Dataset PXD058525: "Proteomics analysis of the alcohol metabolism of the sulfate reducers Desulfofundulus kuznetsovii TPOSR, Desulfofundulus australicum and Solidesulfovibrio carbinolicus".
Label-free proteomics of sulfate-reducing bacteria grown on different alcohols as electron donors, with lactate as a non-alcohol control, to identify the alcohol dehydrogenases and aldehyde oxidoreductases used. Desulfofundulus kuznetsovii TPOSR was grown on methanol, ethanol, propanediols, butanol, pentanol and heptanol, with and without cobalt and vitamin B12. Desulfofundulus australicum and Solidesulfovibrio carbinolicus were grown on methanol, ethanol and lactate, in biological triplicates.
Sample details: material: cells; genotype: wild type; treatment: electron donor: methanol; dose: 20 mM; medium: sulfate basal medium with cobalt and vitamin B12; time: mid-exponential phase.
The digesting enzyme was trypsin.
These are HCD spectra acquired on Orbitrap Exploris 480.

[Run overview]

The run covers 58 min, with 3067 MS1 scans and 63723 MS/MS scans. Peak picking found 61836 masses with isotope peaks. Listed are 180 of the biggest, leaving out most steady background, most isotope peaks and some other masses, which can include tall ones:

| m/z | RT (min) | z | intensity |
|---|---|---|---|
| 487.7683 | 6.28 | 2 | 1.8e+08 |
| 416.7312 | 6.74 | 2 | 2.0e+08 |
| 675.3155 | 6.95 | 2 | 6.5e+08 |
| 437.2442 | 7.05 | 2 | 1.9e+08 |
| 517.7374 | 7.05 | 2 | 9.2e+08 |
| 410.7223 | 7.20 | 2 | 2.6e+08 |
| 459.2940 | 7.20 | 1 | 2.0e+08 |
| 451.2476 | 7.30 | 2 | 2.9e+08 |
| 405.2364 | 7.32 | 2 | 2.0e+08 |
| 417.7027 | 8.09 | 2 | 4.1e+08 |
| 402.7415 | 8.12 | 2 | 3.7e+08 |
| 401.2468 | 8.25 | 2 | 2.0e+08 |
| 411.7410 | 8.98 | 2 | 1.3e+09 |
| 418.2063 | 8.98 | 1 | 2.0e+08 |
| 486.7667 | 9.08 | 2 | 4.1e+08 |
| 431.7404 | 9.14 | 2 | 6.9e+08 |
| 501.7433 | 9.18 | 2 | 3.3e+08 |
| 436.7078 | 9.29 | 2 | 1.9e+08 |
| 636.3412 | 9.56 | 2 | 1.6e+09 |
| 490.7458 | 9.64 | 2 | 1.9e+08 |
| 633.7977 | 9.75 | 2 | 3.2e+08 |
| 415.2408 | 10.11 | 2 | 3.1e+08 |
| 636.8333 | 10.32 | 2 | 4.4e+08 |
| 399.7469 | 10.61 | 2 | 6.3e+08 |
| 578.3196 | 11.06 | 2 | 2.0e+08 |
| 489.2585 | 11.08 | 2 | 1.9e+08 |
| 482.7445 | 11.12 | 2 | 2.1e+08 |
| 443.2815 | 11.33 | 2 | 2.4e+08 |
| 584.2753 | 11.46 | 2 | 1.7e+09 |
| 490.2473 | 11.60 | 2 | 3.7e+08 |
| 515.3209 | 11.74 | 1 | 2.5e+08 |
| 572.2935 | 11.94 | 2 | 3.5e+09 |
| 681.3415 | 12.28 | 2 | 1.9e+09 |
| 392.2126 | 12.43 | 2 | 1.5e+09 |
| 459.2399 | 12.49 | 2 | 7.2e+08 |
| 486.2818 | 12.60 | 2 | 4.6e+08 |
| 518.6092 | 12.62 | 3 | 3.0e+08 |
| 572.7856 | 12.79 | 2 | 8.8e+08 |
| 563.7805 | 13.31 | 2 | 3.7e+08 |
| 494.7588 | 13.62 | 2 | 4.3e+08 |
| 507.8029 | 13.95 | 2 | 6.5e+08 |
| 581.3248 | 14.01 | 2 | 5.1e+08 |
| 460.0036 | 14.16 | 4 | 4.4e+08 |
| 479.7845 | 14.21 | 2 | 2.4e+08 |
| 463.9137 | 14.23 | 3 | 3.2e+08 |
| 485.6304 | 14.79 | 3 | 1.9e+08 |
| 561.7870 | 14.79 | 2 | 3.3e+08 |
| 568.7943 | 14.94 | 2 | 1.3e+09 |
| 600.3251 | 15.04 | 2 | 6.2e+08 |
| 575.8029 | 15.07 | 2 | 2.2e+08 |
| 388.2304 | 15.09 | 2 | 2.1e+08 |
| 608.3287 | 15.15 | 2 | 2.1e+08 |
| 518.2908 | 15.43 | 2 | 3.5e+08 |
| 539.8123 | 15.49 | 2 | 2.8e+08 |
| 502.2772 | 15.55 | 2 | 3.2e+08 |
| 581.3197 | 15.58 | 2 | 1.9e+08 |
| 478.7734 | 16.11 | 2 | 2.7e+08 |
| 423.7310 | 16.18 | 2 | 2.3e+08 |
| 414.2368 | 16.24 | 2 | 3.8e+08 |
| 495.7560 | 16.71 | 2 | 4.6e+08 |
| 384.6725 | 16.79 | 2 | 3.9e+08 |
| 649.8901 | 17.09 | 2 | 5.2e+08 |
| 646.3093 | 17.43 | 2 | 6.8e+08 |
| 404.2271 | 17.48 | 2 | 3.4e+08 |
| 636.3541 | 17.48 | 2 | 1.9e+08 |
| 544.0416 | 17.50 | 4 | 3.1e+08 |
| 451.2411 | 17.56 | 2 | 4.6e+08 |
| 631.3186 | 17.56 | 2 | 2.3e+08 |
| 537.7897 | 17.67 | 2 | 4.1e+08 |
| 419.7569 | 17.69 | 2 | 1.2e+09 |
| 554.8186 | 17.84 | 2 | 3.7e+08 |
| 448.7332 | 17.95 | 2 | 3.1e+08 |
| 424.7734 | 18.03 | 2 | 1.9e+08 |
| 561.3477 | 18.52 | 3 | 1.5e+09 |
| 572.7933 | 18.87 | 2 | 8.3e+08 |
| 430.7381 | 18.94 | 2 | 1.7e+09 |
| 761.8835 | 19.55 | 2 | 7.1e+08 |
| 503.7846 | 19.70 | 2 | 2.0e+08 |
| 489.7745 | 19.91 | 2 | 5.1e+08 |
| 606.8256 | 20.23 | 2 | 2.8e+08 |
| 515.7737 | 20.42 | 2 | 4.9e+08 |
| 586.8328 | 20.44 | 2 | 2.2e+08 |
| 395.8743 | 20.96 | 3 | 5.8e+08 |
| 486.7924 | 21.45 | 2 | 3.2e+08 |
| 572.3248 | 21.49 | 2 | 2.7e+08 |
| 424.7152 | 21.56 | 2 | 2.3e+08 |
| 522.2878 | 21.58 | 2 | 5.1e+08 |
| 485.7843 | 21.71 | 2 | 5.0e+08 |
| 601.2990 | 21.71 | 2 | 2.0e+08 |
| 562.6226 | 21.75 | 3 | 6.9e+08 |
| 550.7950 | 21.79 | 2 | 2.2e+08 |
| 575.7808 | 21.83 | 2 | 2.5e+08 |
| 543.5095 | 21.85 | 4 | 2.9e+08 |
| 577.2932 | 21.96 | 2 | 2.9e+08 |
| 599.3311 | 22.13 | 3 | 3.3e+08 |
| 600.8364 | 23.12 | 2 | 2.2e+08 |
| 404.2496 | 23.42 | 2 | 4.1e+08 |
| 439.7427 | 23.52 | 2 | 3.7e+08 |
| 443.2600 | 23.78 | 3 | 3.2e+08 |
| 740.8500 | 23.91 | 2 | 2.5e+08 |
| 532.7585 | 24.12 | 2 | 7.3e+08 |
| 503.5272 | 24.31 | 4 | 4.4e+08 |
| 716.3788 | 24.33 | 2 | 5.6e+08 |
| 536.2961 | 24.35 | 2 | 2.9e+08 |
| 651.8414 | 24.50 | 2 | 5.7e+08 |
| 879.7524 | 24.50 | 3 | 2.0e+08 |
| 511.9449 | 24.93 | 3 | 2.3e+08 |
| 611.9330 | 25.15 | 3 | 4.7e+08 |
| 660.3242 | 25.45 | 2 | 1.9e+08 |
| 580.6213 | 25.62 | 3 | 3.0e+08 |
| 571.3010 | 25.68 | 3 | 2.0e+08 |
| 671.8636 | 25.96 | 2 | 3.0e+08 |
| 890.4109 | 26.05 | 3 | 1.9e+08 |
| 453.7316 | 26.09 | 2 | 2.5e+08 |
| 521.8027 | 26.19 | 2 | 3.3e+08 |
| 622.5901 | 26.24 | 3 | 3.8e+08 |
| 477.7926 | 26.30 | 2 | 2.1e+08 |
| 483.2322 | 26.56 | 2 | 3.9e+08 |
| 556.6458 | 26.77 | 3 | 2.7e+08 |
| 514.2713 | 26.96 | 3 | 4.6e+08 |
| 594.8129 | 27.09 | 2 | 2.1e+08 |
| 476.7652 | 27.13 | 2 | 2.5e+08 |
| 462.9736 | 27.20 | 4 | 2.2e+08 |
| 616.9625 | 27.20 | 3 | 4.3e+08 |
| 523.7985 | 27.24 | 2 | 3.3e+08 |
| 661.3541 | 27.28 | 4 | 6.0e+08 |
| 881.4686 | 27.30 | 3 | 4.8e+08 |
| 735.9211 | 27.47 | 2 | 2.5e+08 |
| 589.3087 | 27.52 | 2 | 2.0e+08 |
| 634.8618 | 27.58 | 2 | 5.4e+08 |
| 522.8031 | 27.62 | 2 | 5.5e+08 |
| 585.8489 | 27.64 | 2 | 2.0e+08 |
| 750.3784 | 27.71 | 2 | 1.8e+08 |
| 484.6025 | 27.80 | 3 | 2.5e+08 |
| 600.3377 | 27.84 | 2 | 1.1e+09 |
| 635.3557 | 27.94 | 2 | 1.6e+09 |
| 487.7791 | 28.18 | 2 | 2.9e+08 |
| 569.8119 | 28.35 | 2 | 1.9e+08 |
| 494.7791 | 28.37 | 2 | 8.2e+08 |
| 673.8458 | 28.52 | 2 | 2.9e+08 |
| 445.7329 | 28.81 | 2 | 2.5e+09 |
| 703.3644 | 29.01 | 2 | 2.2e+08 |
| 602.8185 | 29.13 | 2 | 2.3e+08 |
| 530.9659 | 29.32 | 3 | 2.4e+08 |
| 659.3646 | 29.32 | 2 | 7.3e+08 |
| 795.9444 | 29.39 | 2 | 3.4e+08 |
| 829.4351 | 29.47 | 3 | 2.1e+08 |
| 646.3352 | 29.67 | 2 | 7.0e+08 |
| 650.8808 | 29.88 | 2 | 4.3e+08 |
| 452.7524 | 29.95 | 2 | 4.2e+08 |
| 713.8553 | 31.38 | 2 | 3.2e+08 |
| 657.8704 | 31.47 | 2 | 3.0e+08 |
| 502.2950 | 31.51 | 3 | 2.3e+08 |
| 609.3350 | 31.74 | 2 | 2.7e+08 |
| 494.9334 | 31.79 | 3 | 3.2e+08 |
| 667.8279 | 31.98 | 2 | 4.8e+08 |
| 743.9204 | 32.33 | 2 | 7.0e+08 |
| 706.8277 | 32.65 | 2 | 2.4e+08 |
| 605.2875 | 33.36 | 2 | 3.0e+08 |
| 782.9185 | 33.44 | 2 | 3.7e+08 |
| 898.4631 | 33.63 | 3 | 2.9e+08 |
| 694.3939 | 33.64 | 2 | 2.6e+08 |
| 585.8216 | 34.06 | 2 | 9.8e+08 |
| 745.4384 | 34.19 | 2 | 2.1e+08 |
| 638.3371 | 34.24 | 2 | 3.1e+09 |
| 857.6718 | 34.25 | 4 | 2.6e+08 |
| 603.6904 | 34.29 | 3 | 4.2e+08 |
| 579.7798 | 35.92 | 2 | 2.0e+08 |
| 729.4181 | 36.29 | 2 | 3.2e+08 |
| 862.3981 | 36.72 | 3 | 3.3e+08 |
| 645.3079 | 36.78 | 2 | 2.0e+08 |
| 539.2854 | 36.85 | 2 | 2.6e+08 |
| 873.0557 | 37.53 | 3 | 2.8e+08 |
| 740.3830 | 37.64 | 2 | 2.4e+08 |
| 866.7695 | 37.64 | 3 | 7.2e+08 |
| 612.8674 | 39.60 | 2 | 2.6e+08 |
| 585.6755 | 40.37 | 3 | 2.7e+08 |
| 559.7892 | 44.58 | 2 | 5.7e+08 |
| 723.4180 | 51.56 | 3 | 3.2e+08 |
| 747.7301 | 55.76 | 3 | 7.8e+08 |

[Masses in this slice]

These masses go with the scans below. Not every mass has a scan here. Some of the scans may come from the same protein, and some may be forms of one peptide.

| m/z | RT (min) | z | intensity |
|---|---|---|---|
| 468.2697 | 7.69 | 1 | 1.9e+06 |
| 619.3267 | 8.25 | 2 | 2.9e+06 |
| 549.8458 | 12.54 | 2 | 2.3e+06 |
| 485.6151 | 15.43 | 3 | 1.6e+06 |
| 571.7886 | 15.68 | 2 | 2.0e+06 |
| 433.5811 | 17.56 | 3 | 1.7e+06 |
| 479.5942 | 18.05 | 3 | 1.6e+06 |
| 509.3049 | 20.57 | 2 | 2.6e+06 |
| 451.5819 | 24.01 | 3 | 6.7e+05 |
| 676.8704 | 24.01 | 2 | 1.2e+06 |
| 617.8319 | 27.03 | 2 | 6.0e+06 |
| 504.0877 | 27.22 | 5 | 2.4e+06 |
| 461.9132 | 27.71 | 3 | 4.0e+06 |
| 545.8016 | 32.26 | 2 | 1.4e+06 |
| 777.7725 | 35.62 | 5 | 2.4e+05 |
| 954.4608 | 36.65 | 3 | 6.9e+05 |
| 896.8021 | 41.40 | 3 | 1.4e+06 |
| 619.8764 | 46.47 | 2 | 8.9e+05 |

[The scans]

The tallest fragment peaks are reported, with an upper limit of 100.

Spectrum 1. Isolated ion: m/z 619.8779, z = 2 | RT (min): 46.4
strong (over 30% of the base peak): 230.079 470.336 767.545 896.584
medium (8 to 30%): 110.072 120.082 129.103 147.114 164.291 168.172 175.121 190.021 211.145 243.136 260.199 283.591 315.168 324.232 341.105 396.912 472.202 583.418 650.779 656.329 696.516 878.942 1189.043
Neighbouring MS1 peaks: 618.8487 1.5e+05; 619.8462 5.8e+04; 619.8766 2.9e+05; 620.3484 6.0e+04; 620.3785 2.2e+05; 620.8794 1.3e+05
Identified fragments:
* 129.103 = y1-H2O+
* 147.114 = y1+
* 211.145 = internal LP
* 230.079 = b3+
* 243.136 = internal LE
* 260.199 = y2+
* 324.232 = internal LLP
* 470.336 = y4+
* 472.202 = b5+
* 583.418 = y5+
* 656.329 = b7+
* 767.545 = y7+
* 896.584 = y8+
Leading candidate: GGDLEALLPLLK
Confidence: firm
From: UDP-N-acetylmuramoylalanine--D-glutamate ligase (murD, A0A4P6HJN9, Solidesulfovibrio carbinolicus)

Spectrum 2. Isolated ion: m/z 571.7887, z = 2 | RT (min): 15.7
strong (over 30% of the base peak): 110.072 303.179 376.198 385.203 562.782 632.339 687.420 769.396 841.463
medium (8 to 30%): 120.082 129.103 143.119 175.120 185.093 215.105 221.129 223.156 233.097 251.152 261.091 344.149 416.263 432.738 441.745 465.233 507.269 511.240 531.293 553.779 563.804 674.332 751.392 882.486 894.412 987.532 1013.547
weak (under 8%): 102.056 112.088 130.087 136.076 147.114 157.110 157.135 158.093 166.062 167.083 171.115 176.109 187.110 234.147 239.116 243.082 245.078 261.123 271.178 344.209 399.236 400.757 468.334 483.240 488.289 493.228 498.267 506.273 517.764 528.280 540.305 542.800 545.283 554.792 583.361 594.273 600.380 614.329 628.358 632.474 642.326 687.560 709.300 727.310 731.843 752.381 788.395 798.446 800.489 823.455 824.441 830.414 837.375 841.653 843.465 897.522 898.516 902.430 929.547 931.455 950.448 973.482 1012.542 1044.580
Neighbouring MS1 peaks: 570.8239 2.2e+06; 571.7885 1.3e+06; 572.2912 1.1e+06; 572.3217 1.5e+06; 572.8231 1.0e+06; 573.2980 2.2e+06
Identified fragments:
* 102.056 = a1+
* 110.072 = imm. H
* 112.088 = imm. R-NH3
* 157.110 = y1-H2O+
* 158.093 = y1-NH3+
* 175.120 = y1+
* 223.156 = internal LH-CO
* 233.097 = a2+
* 239.116 = internal HT
* 243.082 = b2-H2O+
* 251.152 = internal LH
* 261.091 = b2+
* 271.178 = y2-NH3+
* 376.198 = y6-H2O++
* 385.203 = y6++
* 399.236 = y3-NH3+
* 416.263 = y3+
* 432.738 = y7-H2O++
* 441.745 = y7++
* 483.240 = a4+
* 493.228 = b4-H2O+
* 498.267 = y8-H2O++
* 507.269 = y8++
* 511.240 = b4+
* 531.293 = y4+
* 562.782 = precursor-H2O++
* 594.273 = b5-H2O+
* 614.329 = y5-H2O+
* 632.339 = y5+
* 709.300 = b6-H2O+
* 727.310 = b6+
* 751.392 = y6-H2O+
* 752.381 = y6-NH3+
* 769.396 = y6+
* 882.486 = y7+
* 950.448 = b8-H2O+
Leading candidate: EMLHTDQLR
Confidence: firm
From: UDP-N-acetylmuramoylalanine--D-glutamate ligase (murD, A0A4P6HJN9, Solidesulfovibrio carbinolicus)

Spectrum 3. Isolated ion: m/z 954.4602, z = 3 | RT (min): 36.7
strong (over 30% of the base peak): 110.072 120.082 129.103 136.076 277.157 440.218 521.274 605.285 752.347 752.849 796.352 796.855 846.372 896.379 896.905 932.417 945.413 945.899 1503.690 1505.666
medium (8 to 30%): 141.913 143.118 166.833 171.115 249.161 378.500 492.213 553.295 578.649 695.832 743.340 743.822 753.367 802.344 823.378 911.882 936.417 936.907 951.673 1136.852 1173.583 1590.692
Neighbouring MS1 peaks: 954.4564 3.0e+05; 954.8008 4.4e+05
Identified fragments:
* 120.082 = imm. F
* 129.103 = y1-H2O+
* 136.076 = imm. Y
* 249.161 = a2+
* 277.157 = b2+
* 440.218 = internal PGDAV
* 521.274 = y4+
* 605.285 = b6+
* 743.340 = y13-H2O++
* 743.822 = y13-NH3++
* 752.347 = y13++
* 752.849 = y13++ iso1
* 945.413 = b10+
* 1503.690 = y13+
* 1590.692 = y14+
Leading candidate: IYADAAPGDAVLLSPGTSSFDQYPNYK as its M+1 isotope
Confidence: tentative
From: UDP-N-acetylmuramoylalanine--D-glutamate ligase (murD, A0A4P6HJN9, Solidesulfovibrio carbinolicus), if the peptide is right

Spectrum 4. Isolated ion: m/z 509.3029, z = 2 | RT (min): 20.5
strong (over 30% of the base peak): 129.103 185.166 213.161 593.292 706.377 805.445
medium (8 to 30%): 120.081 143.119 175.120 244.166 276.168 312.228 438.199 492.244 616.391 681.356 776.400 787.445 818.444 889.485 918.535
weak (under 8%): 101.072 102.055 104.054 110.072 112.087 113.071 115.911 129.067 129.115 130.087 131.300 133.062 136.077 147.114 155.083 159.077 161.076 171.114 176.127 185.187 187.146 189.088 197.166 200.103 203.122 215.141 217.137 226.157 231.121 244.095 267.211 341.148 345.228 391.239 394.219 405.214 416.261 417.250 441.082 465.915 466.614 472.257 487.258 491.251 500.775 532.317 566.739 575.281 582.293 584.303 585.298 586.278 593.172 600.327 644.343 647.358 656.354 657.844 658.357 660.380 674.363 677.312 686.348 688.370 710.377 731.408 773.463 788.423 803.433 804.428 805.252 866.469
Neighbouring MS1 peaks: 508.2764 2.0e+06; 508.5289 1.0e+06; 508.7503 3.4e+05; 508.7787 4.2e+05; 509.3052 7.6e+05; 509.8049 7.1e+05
Identified fragments:
* 102.055 = imm. E
* 112.087 = imm. R-NH3
* 129.115 = imm. R
* 175.120 = y1+
* 185.166 = a2+
* 187.146 = internal LT-CO
* 189.088 = internal TS
* 213.161 = b2+
* 215.141 = internal LT
* 276.168 = y2+
* 312.228 = b3+
* 394.219 = y7-H2O++
* 405.214 = y3+
* 492.244 = y4+
* 575.281 = y5-H2O+
* 593.292 = y5+
* 688.370 = y6-H2O+
* 706.377 = y6+
* 788.423 = y7-NH3+
* 805.445 = y7+
* 918.535 = y8+
Leading candidate: VLVLTSETR
Confidence: firm
From: Phosphate-specific transport system accessory protein PhoU (phoU, A0A4P6HNI4, Solidesulfovibrio carbinolicus)

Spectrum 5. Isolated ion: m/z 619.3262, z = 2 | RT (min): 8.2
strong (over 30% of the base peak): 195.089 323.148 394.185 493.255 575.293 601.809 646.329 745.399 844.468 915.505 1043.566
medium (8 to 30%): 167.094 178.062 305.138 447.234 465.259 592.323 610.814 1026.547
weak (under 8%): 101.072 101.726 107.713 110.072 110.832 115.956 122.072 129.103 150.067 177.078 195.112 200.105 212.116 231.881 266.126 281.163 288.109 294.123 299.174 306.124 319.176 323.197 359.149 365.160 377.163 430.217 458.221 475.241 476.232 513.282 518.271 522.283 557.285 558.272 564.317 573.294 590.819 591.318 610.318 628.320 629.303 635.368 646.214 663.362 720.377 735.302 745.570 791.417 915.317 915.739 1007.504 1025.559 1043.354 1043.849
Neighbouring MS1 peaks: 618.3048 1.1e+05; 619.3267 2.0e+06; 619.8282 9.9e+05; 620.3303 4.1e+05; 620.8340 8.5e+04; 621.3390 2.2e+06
Identified fragments:
* 101.072 = imm. Q
* 110.072 = imm. H
* 167.094 = a2+
* 177.078 = b2-H2O+
* 195.089 = b2+
* 200.105 = internal QA
* 266.126 = internal HQ
* 299.174 = internal QAV
* 305.138 = b3-H2O+
* 306.124 = b3-NH3+
* 319.176 = y3+
* 323.148 = b3+
* 377.163 = b4-NH3+
* 394.185 = b4+
* 447.234 = y5+
* 465.259 = a5+
* 475.241 = b5-H2O+
* 476.232 = b5-NH3+
* 493.255 = b5+
* 513.282 = y12-H2O++
* 518.271 = y6+
* 522.283 = y12++
* 557.285 = y7-H2O+
* 575.293 = y7+
* 590.819 = y13++
* 591.318 = y13++ iso1
* 592.323 = b6+
* 610.318 = precursor-H2O++
* 610.814 = precursor-NH3++
* 628.320 = y8-H2O+
* 629.303 = y8-NH3+
* 635.368 = a7+
* 646.329 = y8+
* 663.362 = b7+
* 720.377 = b8+
* 745.399 = y9+
* 791.417 = b9+
* 844.468 = y10+
* 915.505 = y11+
* 1025.559 = y12-H2O+
* 1026.547 = y12-NH3+
* 1043.566 = y12+
Leading candidate: GHQAVVAGAGASGR
Confidence: firm
From: UDP-N-acetylmuramoylalanine--D-glutamate ligase (murD, A0A4P6HJN9, Solidesulfovibrio carbinolicus)

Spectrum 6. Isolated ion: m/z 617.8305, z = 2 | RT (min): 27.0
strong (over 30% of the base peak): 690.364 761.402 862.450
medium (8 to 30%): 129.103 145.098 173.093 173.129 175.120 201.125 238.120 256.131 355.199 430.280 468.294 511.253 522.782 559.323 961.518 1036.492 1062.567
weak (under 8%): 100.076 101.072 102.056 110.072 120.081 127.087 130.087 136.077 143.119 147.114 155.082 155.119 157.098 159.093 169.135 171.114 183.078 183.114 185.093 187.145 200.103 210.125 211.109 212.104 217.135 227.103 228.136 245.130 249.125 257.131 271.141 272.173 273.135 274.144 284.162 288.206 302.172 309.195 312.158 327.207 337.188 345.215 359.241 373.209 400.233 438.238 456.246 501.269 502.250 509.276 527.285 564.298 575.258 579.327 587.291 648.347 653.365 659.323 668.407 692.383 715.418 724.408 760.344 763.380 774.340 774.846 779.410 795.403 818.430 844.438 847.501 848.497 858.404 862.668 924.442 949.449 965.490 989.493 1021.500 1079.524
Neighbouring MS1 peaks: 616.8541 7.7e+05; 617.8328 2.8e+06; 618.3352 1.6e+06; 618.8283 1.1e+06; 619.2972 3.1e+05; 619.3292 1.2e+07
Identified fragments:
* 102.056 = imm. E
* 145.098 = a2+
* 155.082 = b2-H2O+
* 173.093 = b2+
* 173.129 = internal TV-CO
* 175.120 = y1+
* 183.114 = internal TV-H2O
* 201.125 = internal TV
* 256.131 = b3-H2O+
* 274.144 = b3+
* 284.162 = internal TTV-H2O
* 288.206 = y2+
* 302.172 = internal TTV
* 345.215 = a4+
* 355.199 = b4-H2O+
* 359.241 = y3+
* 373.209 = b4+
* 430.280 = y4+
* 456.246 = b5-H2O+
* 522.782 = y10-H2O++
* 527.285 = b6-H2O+
* 559.323 = y5+
* 690.364 = y6+
* 761.402 = y7+
* 844.438 = y8-H2O+
* 858.404 = b9-H2O+
* 862.450 = y8+
* 961.518 = y9+
* 1062.567 = y10+
Leading candidate: ATTVTAMEAAIR
Confidence: firm
From: UDP-N-acetylmuramoylalanine--D-glutamate ligase (murD, A0A4P6HJN9, Solidesulfovibrio carbinolicus)

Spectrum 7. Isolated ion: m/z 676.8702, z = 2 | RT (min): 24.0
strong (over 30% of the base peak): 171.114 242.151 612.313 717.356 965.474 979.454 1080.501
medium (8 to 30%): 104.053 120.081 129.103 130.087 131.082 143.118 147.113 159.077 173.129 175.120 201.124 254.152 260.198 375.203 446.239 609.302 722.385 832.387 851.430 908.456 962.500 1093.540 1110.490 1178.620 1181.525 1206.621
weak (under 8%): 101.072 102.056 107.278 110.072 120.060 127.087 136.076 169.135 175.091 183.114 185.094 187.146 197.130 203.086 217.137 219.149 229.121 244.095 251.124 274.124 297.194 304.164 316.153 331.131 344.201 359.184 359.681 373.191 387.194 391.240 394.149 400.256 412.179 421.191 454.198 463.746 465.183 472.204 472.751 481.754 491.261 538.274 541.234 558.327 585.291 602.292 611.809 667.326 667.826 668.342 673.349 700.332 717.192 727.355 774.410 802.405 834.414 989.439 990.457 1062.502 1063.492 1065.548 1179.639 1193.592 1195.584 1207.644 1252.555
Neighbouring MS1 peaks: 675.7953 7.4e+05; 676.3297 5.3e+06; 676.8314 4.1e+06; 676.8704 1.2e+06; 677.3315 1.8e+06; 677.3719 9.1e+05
Identified fragments:
* 102.056 = imm. E
* 104.053 = imm. M
* 120.081 = imm. F
* 129.103 = y1-H2O+
* 130.087 = y1-NH3+
* 147.113 = y1+
* 260.198 = y2+
* 391.240 = y3+
* 472.751 = b8-H2O++
* 481.754 = b8++
* 538.274 = b9-H2O++
* 611.809 = y10-NH3++
* 722.385 = y6+
* 962.500 = b8+
* 1065.548 = a9+
* 1093.540 = b9+
* 1206.621 = b10+
Leading candidate: IFRDVTTEMIK
Confidence: good
From: Phosphate-specific transport system accessory protein PhoU (phoU, A0A4P6HNI4, Solidesulfovibrio carbinolicus)

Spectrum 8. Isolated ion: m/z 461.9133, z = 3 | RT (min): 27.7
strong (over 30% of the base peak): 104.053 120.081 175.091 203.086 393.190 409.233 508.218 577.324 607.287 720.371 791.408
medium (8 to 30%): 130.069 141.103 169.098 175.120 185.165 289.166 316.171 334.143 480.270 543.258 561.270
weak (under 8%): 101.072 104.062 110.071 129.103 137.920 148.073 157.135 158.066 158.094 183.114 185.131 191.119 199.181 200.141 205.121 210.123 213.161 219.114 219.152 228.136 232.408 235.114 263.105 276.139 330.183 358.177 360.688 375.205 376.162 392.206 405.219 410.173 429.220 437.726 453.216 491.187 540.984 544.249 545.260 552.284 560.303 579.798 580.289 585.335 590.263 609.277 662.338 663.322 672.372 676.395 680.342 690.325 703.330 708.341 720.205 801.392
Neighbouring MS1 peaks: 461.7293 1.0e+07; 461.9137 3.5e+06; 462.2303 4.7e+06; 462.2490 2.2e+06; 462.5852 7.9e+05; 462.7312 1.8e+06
Identified fragments:
* 101.072 = a1+
* 110.071 = imm. H
* 120.081 = imm. F
* 158.094 = y1-NH3+
* 175.120 = y1+
* 200.141 = a2+
* 205.121 = y3++
* 210.123 = b2-H2O+
* 228.136 = b2+
* 289.166 = y5++
* 330.183 = y6-NH3++
* 334.143 = internal FAD
* 358.177 = b3-NH3+
* 375.205 = b3+
* 392.206 = y3-NH3+
* 409.233 = y3+
* 429.220 = b4-NH3+
* 480.270 = y4+
* 543.258 = b5-H2O+
* 544.249 = b5-NH3+
* 560.303 = y5-NH3+
* 561.270 = b5+
* 577.324 = y5+
* 676.395 = y6+
* 680.342 = a6+
* 690.325 = b6-H2O+
* 708.341 = b6+
Leading candidate: QVFADFVPAPHR
Confidence: firm
From: UDP-N-acetylmuramoylalanine--D-glutamate ligase (murD, A0A4P6HJN9, Solidesulfovibrio carbinolicus)

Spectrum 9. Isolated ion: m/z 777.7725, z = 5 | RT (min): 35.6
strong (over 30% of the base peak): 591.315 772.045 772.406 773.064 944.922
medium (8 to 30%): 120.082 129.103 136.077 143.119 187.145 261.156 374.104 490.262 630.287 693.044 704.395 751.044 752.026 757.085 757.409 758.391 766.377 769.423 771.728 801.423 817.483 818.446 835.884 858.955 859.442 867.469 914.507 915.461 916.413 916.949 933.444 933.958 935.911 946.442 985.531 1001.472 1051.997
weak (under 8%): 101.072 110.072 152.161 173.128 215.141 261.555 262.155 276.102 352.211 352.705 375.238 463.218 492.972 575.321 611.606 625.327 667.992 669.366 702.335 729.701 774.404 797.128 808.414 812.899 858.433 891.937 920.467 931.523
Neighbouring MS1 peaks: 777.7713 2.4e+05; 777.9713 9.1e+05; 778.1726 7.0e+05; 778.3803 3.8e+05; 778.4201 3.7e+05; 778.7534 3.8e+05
Identified fragments: -
Leading candidate: unknown

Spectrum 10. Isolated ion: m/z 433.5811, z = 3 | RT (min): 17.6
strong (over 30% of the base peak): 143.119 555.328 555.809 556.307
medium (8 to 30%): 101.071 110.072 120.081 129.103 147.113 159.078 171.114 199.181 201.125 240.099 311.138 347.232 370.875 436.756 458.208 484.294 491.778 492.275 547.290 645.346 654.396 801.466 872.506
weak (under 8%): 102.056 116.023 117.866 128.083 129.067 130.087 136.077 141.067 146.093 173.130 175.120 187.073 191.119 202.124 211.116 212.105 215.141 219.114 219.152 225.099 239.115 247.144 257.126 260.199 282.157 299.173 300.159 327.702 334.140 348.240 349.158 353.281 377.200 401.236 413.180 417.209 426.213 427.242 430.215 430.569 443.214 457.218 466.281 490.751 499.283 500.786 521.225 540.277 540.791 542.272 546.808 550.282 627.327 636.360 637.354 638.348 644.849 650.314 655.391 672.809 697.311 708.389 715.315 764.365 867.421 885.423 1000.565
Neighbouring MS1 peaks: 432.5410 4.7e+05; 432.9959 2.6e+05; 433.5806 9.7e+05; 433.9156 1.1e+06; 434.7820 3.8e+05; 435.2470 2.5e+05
Identified fragments:
* 101.071 = imm. Q
* 110.072 = imm. H
* 120.081 = imm. F
* 129.103 = y1-H2O+
* 130.087 = y1-NH3+
* 143.119 = a2+
* 147.113 = y1+
* 171.114 = b2+
* 173.130 = internal SL-CO
* 191.119 = internal AF-CO
* 201.125 = internal SL
* 219.114 = internal AF
* 219.152 = internal FV-CO
* 225.099 = internal HS
* 247.144 = internal FV
* 257.126 = internal QQ
* 260.199 = y2+
* 299.173 = b3+
* 327.702 = y6++
* 347.232 = y3+
* 401.236 = y7++
* 436.756 = y8++
* 466.281 = y4-H2O+
* 484.294 = y4+
* 491.778 = y9-H2O++
* 492.275 = y9-NH3++
* 500.786 = y9++
* 555.328 = y5+
* 555.809 = y10-H2O++
* 556.307 = y10-NH3++
* 627.327 = b6-H2O+
* 645.346 = b6+
* 654.396 = y6+
* 801.466 = y7+
* 872.506 = y8+
* 1000.565 = y9+
Leading candidate: AVQQAFVAHSLK
Confidence: firm
From: Phosphate-specific transport system accessory protein PhoU (phoU, A0A4P6HNI4, Solidesulfovibrio carbinolicus)

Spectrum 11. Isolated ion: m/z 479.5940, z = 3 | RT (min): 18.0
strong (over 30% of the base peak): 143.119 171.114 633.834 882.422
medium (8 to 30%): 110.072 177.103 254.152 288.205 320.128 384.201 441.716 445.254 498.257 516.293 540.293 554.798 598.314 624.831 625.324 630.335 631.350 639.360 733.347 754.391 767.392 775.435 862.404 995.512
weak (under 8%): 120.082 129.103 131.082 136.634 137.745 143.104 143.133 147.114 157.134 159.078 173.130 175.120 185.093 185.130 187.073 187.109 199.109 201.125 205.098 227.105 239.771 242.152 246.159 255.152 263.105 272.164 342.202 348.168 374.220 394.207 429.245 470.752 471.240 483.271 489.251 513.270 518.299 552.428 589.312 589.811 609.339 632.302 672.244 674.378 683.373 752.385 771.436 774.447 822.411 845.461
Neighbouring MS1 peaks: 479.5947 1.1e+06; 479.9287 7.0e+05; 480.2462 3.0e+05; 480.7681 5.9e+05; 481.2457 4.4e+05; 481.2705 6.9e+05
Identified fragments:
* 110.072 = imm. H
* 131.082 = internal AS-CO
* 143.119 = a2+
* 159.078 = internal AS
* 171.114 = b2+
* 173.130 = internal SL-CO
* 175.120 = y1+
* 201.125 = internal SL
* 242.152 = b3+
* 246.159 = y2+
* 254.152 = internal ASL-H2O
* 272.164 = internal ASL
* 342.202 = internal LLD
* 374.220 = y3+
* 384.201 = y7++
* 441.716 = y8++
* 445.254 = y4+
* 489.251 = y9-H2O++
* 498.257 = y9++
* 516.293 = y5+
* 554.798 = y10++
* 589.312 = y11-H2O++
* 589.811 = y11-NH3++
* 598.314 = y11++
* 624.831 = y12-H2O++
* 625.324 = y12-NH3++
* 630.335 = y6+
* 633.834 = y12++
* 683.373 = y13++
* 767.392 = y7+
* 882.422 = y8+
* 995.512 = y9+
Leading candidate: AVASLLDHNAAQAR
Confidence: firm
From: Phosphate-specific transport system accessory protein PhoU (phoU, A0A4P6HNI4, Solidesulfovibrio carbinolicus)
Another precursor seems to contribute: GFDVGPNPR, charge 2, m/z 479.74; its peaks: b2+ 205.098, b3+ 320.128, y4+ 483.271, y5+ 540.293, y6+ 639.360, y7+ 754.391

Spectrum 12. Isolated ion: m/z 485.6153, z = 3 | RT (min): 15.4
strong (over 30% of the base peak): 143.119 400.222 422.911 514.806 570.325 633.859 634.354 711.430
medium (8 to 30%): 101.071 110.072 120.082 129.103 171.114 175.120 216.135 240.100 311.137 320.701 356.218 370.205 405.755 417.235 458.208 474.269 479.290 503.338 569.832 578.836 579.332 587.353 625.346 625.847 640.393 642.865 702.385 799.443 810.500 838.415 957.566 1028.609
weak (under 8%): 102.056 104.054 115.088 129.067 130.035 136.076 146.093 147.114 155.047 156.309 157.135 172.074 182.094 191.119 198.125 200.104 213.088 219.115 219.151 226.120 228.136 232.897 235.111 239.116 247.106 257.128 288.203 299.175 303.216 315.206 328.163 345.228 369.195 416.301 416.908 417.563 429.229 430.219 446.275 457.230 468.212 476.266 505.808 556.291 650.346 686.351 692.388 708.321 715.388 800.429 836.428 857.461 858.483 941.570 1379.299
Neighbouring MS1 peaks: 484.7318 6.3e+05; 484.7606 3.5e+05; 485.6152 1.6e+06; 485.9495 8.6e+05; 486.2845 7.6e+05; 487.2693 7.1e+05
Against scan 10, the neutral mass is about 156.10 Da heavier. The peaks in common include that scan's b2+ and b3+. Moved by the same mass: scan 10's y1+ to 303.216 (y2+ here), y2+ to 416.301 (y3+ here), y3+ to 503.338 (y4+ here), y4+ to 640.393 (y5+ here), y5+ to 711.430 (y6+ here).
Identified fragments:
* 101.071 = imm. Q
* 110.072 = imm. H
* 120.082 = imm. F
* 143.119 = a2+
* 171.114 = b2+
* 175.120 = y1+
* 191.119 = internal AF-CO
* 200.104 = internal QA
* 219.115 = internal AF
* 228.136 = internal VQ
* 257.128 = internal QQ
* 299.175 = b3+
* 303.216 = y2+
* 320.701 = y5++
* 328.163 = internal QQA
* 356.218 = y6++
* 405.755 = y7++
* 416.301 = y3+
* 479.290 = y8++
* 503.338 = y4+
* 505.808 = y9-H2O++
* 514.806 = y9++
* 569.832 = y10-H2O++
* 570.325 = y10-NH3++
* 578.836 = y10++
* 633.859 = y11-H2O++
* 634.354 = y11-NH3++
* 640.393 = y5+
* 642.865 = y11++
* 711.430 = y6+
* 810.500 = y7+
* 957.566 = y8+
* 1028.609 = y9+
Leading candidate: AVQQAFVAHSLKR
Confidence: firm
From: Phosphate-specific transport system accessory protein PhoU (phoU, A0A4P6HNI4, Solidesulfovibrio carbinolicus)

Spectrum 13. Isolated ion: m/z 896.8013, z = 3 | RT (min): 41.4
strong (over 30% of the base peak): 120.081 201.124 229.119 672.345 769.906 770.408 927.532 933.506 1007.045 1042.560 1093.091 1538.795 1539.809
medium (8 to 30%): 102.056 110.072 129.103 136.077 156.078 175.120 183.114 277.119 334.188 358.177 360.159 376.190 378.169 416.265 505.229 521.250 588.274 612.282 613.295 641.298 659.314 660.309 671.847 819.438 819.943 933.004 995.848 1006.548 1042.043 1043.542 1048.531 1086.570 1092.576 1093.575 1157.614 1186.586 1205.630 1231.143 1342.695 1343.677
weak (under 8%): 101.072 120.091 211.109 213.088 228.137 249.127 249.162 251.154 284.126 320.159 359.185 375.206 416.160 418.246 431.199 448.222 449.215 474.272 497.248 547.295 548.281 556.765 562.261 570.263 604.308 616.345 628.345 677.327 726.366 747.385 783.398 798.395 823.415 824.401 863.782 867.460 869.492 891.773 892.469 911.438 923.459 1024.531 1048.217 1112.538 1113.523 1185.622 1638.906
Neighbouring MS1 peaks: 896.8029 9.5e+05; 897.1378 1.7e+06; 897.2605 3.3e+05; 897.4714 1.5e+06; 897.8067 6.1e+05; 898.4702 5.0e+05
Identified fragments:
* 102.056 = a1+
* 110.072 = imm. H
* 120.081 = imm. F
* 136.077 = imm. Y
* 175.120 = y1+
* 201.124 = a2+
* 211.109 = b2-H2O+
* 213.088 = internal DP
* 228.137 = internal AGV
* 229.119 = b2+
* 249.127 = internal FE-CO
* 277.119 = internal FE
* 334.188 = internal PVH
* 358.177 = b3-H2O+
* 360.159 = internal FET-H2O
* 375.206 = internal FAGV
* 376.190 = b3+
* 378.169 = internal FET
* 416.160 = internal HYD
* 416.265 = y4+
* 505.229 = b4+
* 588.274 = b5-H2O+
* 612.282 = internal PVHYD
* 616.345 = y6+
* 659.314 = b6-H2O+
* 671.847 = y12++
* 672.345 = y12++ iso1
* 677.327 = b6+
* 769.906 = y14++
* 770.408 = y14++ iso1
* 819.438 = y15++
* 819.943 = y15++ iso1
* 824.401 = b7+
* 927.532 = y9+
* 933.004 = y18++
* 933.506 = y18++ iso1
* 1006.548 = y19++
* 1024.531 = y10-H2O+
* 1042.043 = y20++
* 1042.560 = y10+
* 1092.576 = y21++
* 1205.630 = y11+
* 1342.695 = y12+
* 1538.795 = y14+
* 1539.809 = y14+ iso1
Leading candidate: EVFETAFAGVVPVHYDPTLAEAVAR
Confidence: firm
From: UDP-N-acetylmuramoylalanine--D-glutamate ligase (murD, A0A4P6HJN9, Solidesulfovibrio carbinolicus)

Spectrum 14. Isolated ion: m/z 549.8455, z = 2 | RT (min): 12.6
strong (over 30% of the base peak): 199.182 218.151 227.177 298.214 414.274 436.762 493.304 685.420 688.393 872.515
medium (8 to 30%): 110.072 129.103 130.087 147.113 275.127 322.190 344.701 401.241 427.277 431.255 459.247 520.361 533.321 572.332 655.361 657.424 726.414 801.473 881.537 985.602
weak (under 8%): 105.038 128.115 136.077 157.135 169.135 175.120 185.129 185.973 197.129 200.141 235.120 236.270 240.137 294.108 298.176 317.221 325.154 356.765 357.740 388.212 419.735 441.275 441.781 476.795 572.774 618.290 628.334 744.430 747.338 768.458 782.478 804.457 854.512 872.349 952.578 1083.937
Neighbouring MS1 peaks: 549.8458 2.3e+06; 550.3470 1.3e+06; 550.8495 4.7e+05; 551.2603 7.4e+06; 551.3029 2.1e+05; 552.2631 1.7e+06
Identified fragments:
* 110.072 = imm. H
* 129.103 = y1-H2O+
* 130.087 = y1-NH3+
* 147.113 = y1+
* 157.135 = internal LA-CO
* 169.135 = internal PV-CO
* 185.129 = internal LA
* 197.129 = internal PV
* 199.182 = a2+
* 200.141 = y2-H2O+
* 218.151 = y2+
* 227.177 = b2+
* 235.120 = internal HP
* 275.127 = internal HH
* 298.214 = b3+
* 317.221 = y3+
* 322.190 = internal ALH
* 344.701 = y6++
* 388.212 = internal LHH
* 401.241 = y7++
* 414.274 = y4+
* 436.762 = y8++
* 441.275 = b8++
* 459.247 = internal ALHH
* 476.795 = b9++
* 493.304 = y9++
* 657.424 = a6+
* 685.420 = b6+
* 688.393 = y6+
* 782.478 = b7+
* 801.473 = y7+
* 872.515 = y8+
* 881.537 = b8+
* 952.578 = b9+
* 985.602 = y9+
Leading candidate: ILALHHPVAK
Confidence: firm
From: Phosphate-specific transport system accessory protein PhoU (phoU, A0A4P6HNI4, Solidesulfovibrio carbinolicus)

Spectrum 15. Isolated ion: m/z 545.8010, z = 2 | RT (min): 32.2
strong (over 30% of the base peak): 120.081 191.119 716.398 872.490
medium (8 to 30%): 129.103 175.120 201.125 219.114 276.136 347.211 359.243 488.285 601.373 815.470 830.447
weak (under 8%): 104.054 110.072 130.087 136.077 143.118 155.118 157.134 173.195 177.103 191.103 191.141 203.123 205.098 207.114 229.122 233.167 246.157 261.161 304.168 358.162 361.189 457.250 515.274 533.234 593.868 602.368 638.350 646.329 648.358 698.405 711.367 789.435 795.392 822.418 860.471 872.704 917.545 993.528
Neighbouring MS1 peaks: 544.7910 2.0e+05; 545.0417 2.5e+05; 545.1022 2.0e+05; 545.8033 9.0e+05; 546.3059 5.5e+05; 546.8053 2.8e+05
Identified fragments:
* 120.081 = imm. F
* 175.120 = y1+
* 177.103 = internal FG-CO
* 191.119 = a2+
* 201.125 = internal DI-CO
* 205.098 = internal FG
* 219.114 = b2+
* 229.122 = internal DI
* 246.157 = y2+
* 276.136 = b3+
* 304.168 = internal FGV
* 358.162 = internal DIE
* 359.243 = y3+
* 488.285 = y4+
* 601.373 = y5+
* 716.398 = y6+
* 815.470 = y7+
* 872.490 = y8+
Leading candidate: AFGVDIELAR
Confidence: firm
From: UDP-N-acetylmuramoylalanine--D-glutamate ligase (murD, A0A4P6HJN9, Solidesulfovibrio carbinolicus)

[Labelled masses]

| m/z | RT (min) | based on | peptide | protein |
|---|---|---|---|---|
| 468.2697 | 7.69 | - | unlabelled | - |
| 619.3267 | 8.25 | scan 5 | GHQAVVAGAGASGR | murD |
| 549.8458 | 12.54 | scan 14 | ILALHHPVAK | phoU |
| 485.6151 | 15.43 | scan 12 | AVQQAFVAHSLKR | phoU |
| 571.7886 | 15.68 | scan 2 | EMLHTDQLR | murD |
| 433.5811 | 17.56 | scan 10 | AVQQAFVAHSLK | phoU |
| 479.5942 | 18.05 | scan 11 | AVASLLDHNAAQAR | phoU |
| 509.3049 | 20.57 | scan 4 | VLVLTSETR | phoU |
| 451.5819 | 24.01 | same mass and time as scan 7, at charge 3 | IFRDVTTEMIK | phoU |
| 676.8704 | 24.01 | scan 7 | IFRDVTTEMIK | phoU |
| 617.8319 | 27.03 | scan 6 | ATTVTAMEAAIR | murD |
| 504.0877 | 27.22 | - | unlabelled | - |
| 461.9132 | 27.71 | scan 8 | QVFADFVPAPHR | murD |
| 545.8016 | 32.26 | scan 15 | AFGVDIELAR | murD |
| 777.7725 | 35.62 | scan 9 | unlabelled | - |
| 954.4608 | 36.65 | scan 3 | IYADAAPGDAVLLSPGTSSFDQYPNYK as its M+1 isotope (uncertain) | murD, if the peptide is right |
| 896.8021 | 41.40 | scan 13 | EVFETAFAGVVPVHYDPTLAEAVAR | murD |
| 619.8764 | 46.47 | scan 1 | GGDLEALLPLLK | murD |

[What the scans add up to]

- Scans 1, 2, 5, 6, 8, 13 and 15: 7 peptides of UDP-N-acetylmuramoylalanine--D-glutamate ligase (murD, A0A4P6HJN9, Solidesulfovibrio carbinolicus). These scans cover residues 3-25, 275-296, 314-325, 341-352 and 366-390 of its 442 residues. Scan 3 may belong here too.
- Scans 4, 7, 10, 11, 12 and 14: 6 peptides of Phosphate-specific transport system accessory protein PhoU (phoU, A0A4P6HNI4, Solidesulfovibrio carbinolicus). These scans cover residues 30-43, 66-75, 104-112, 162-172 and 180-192 of its 225 residues.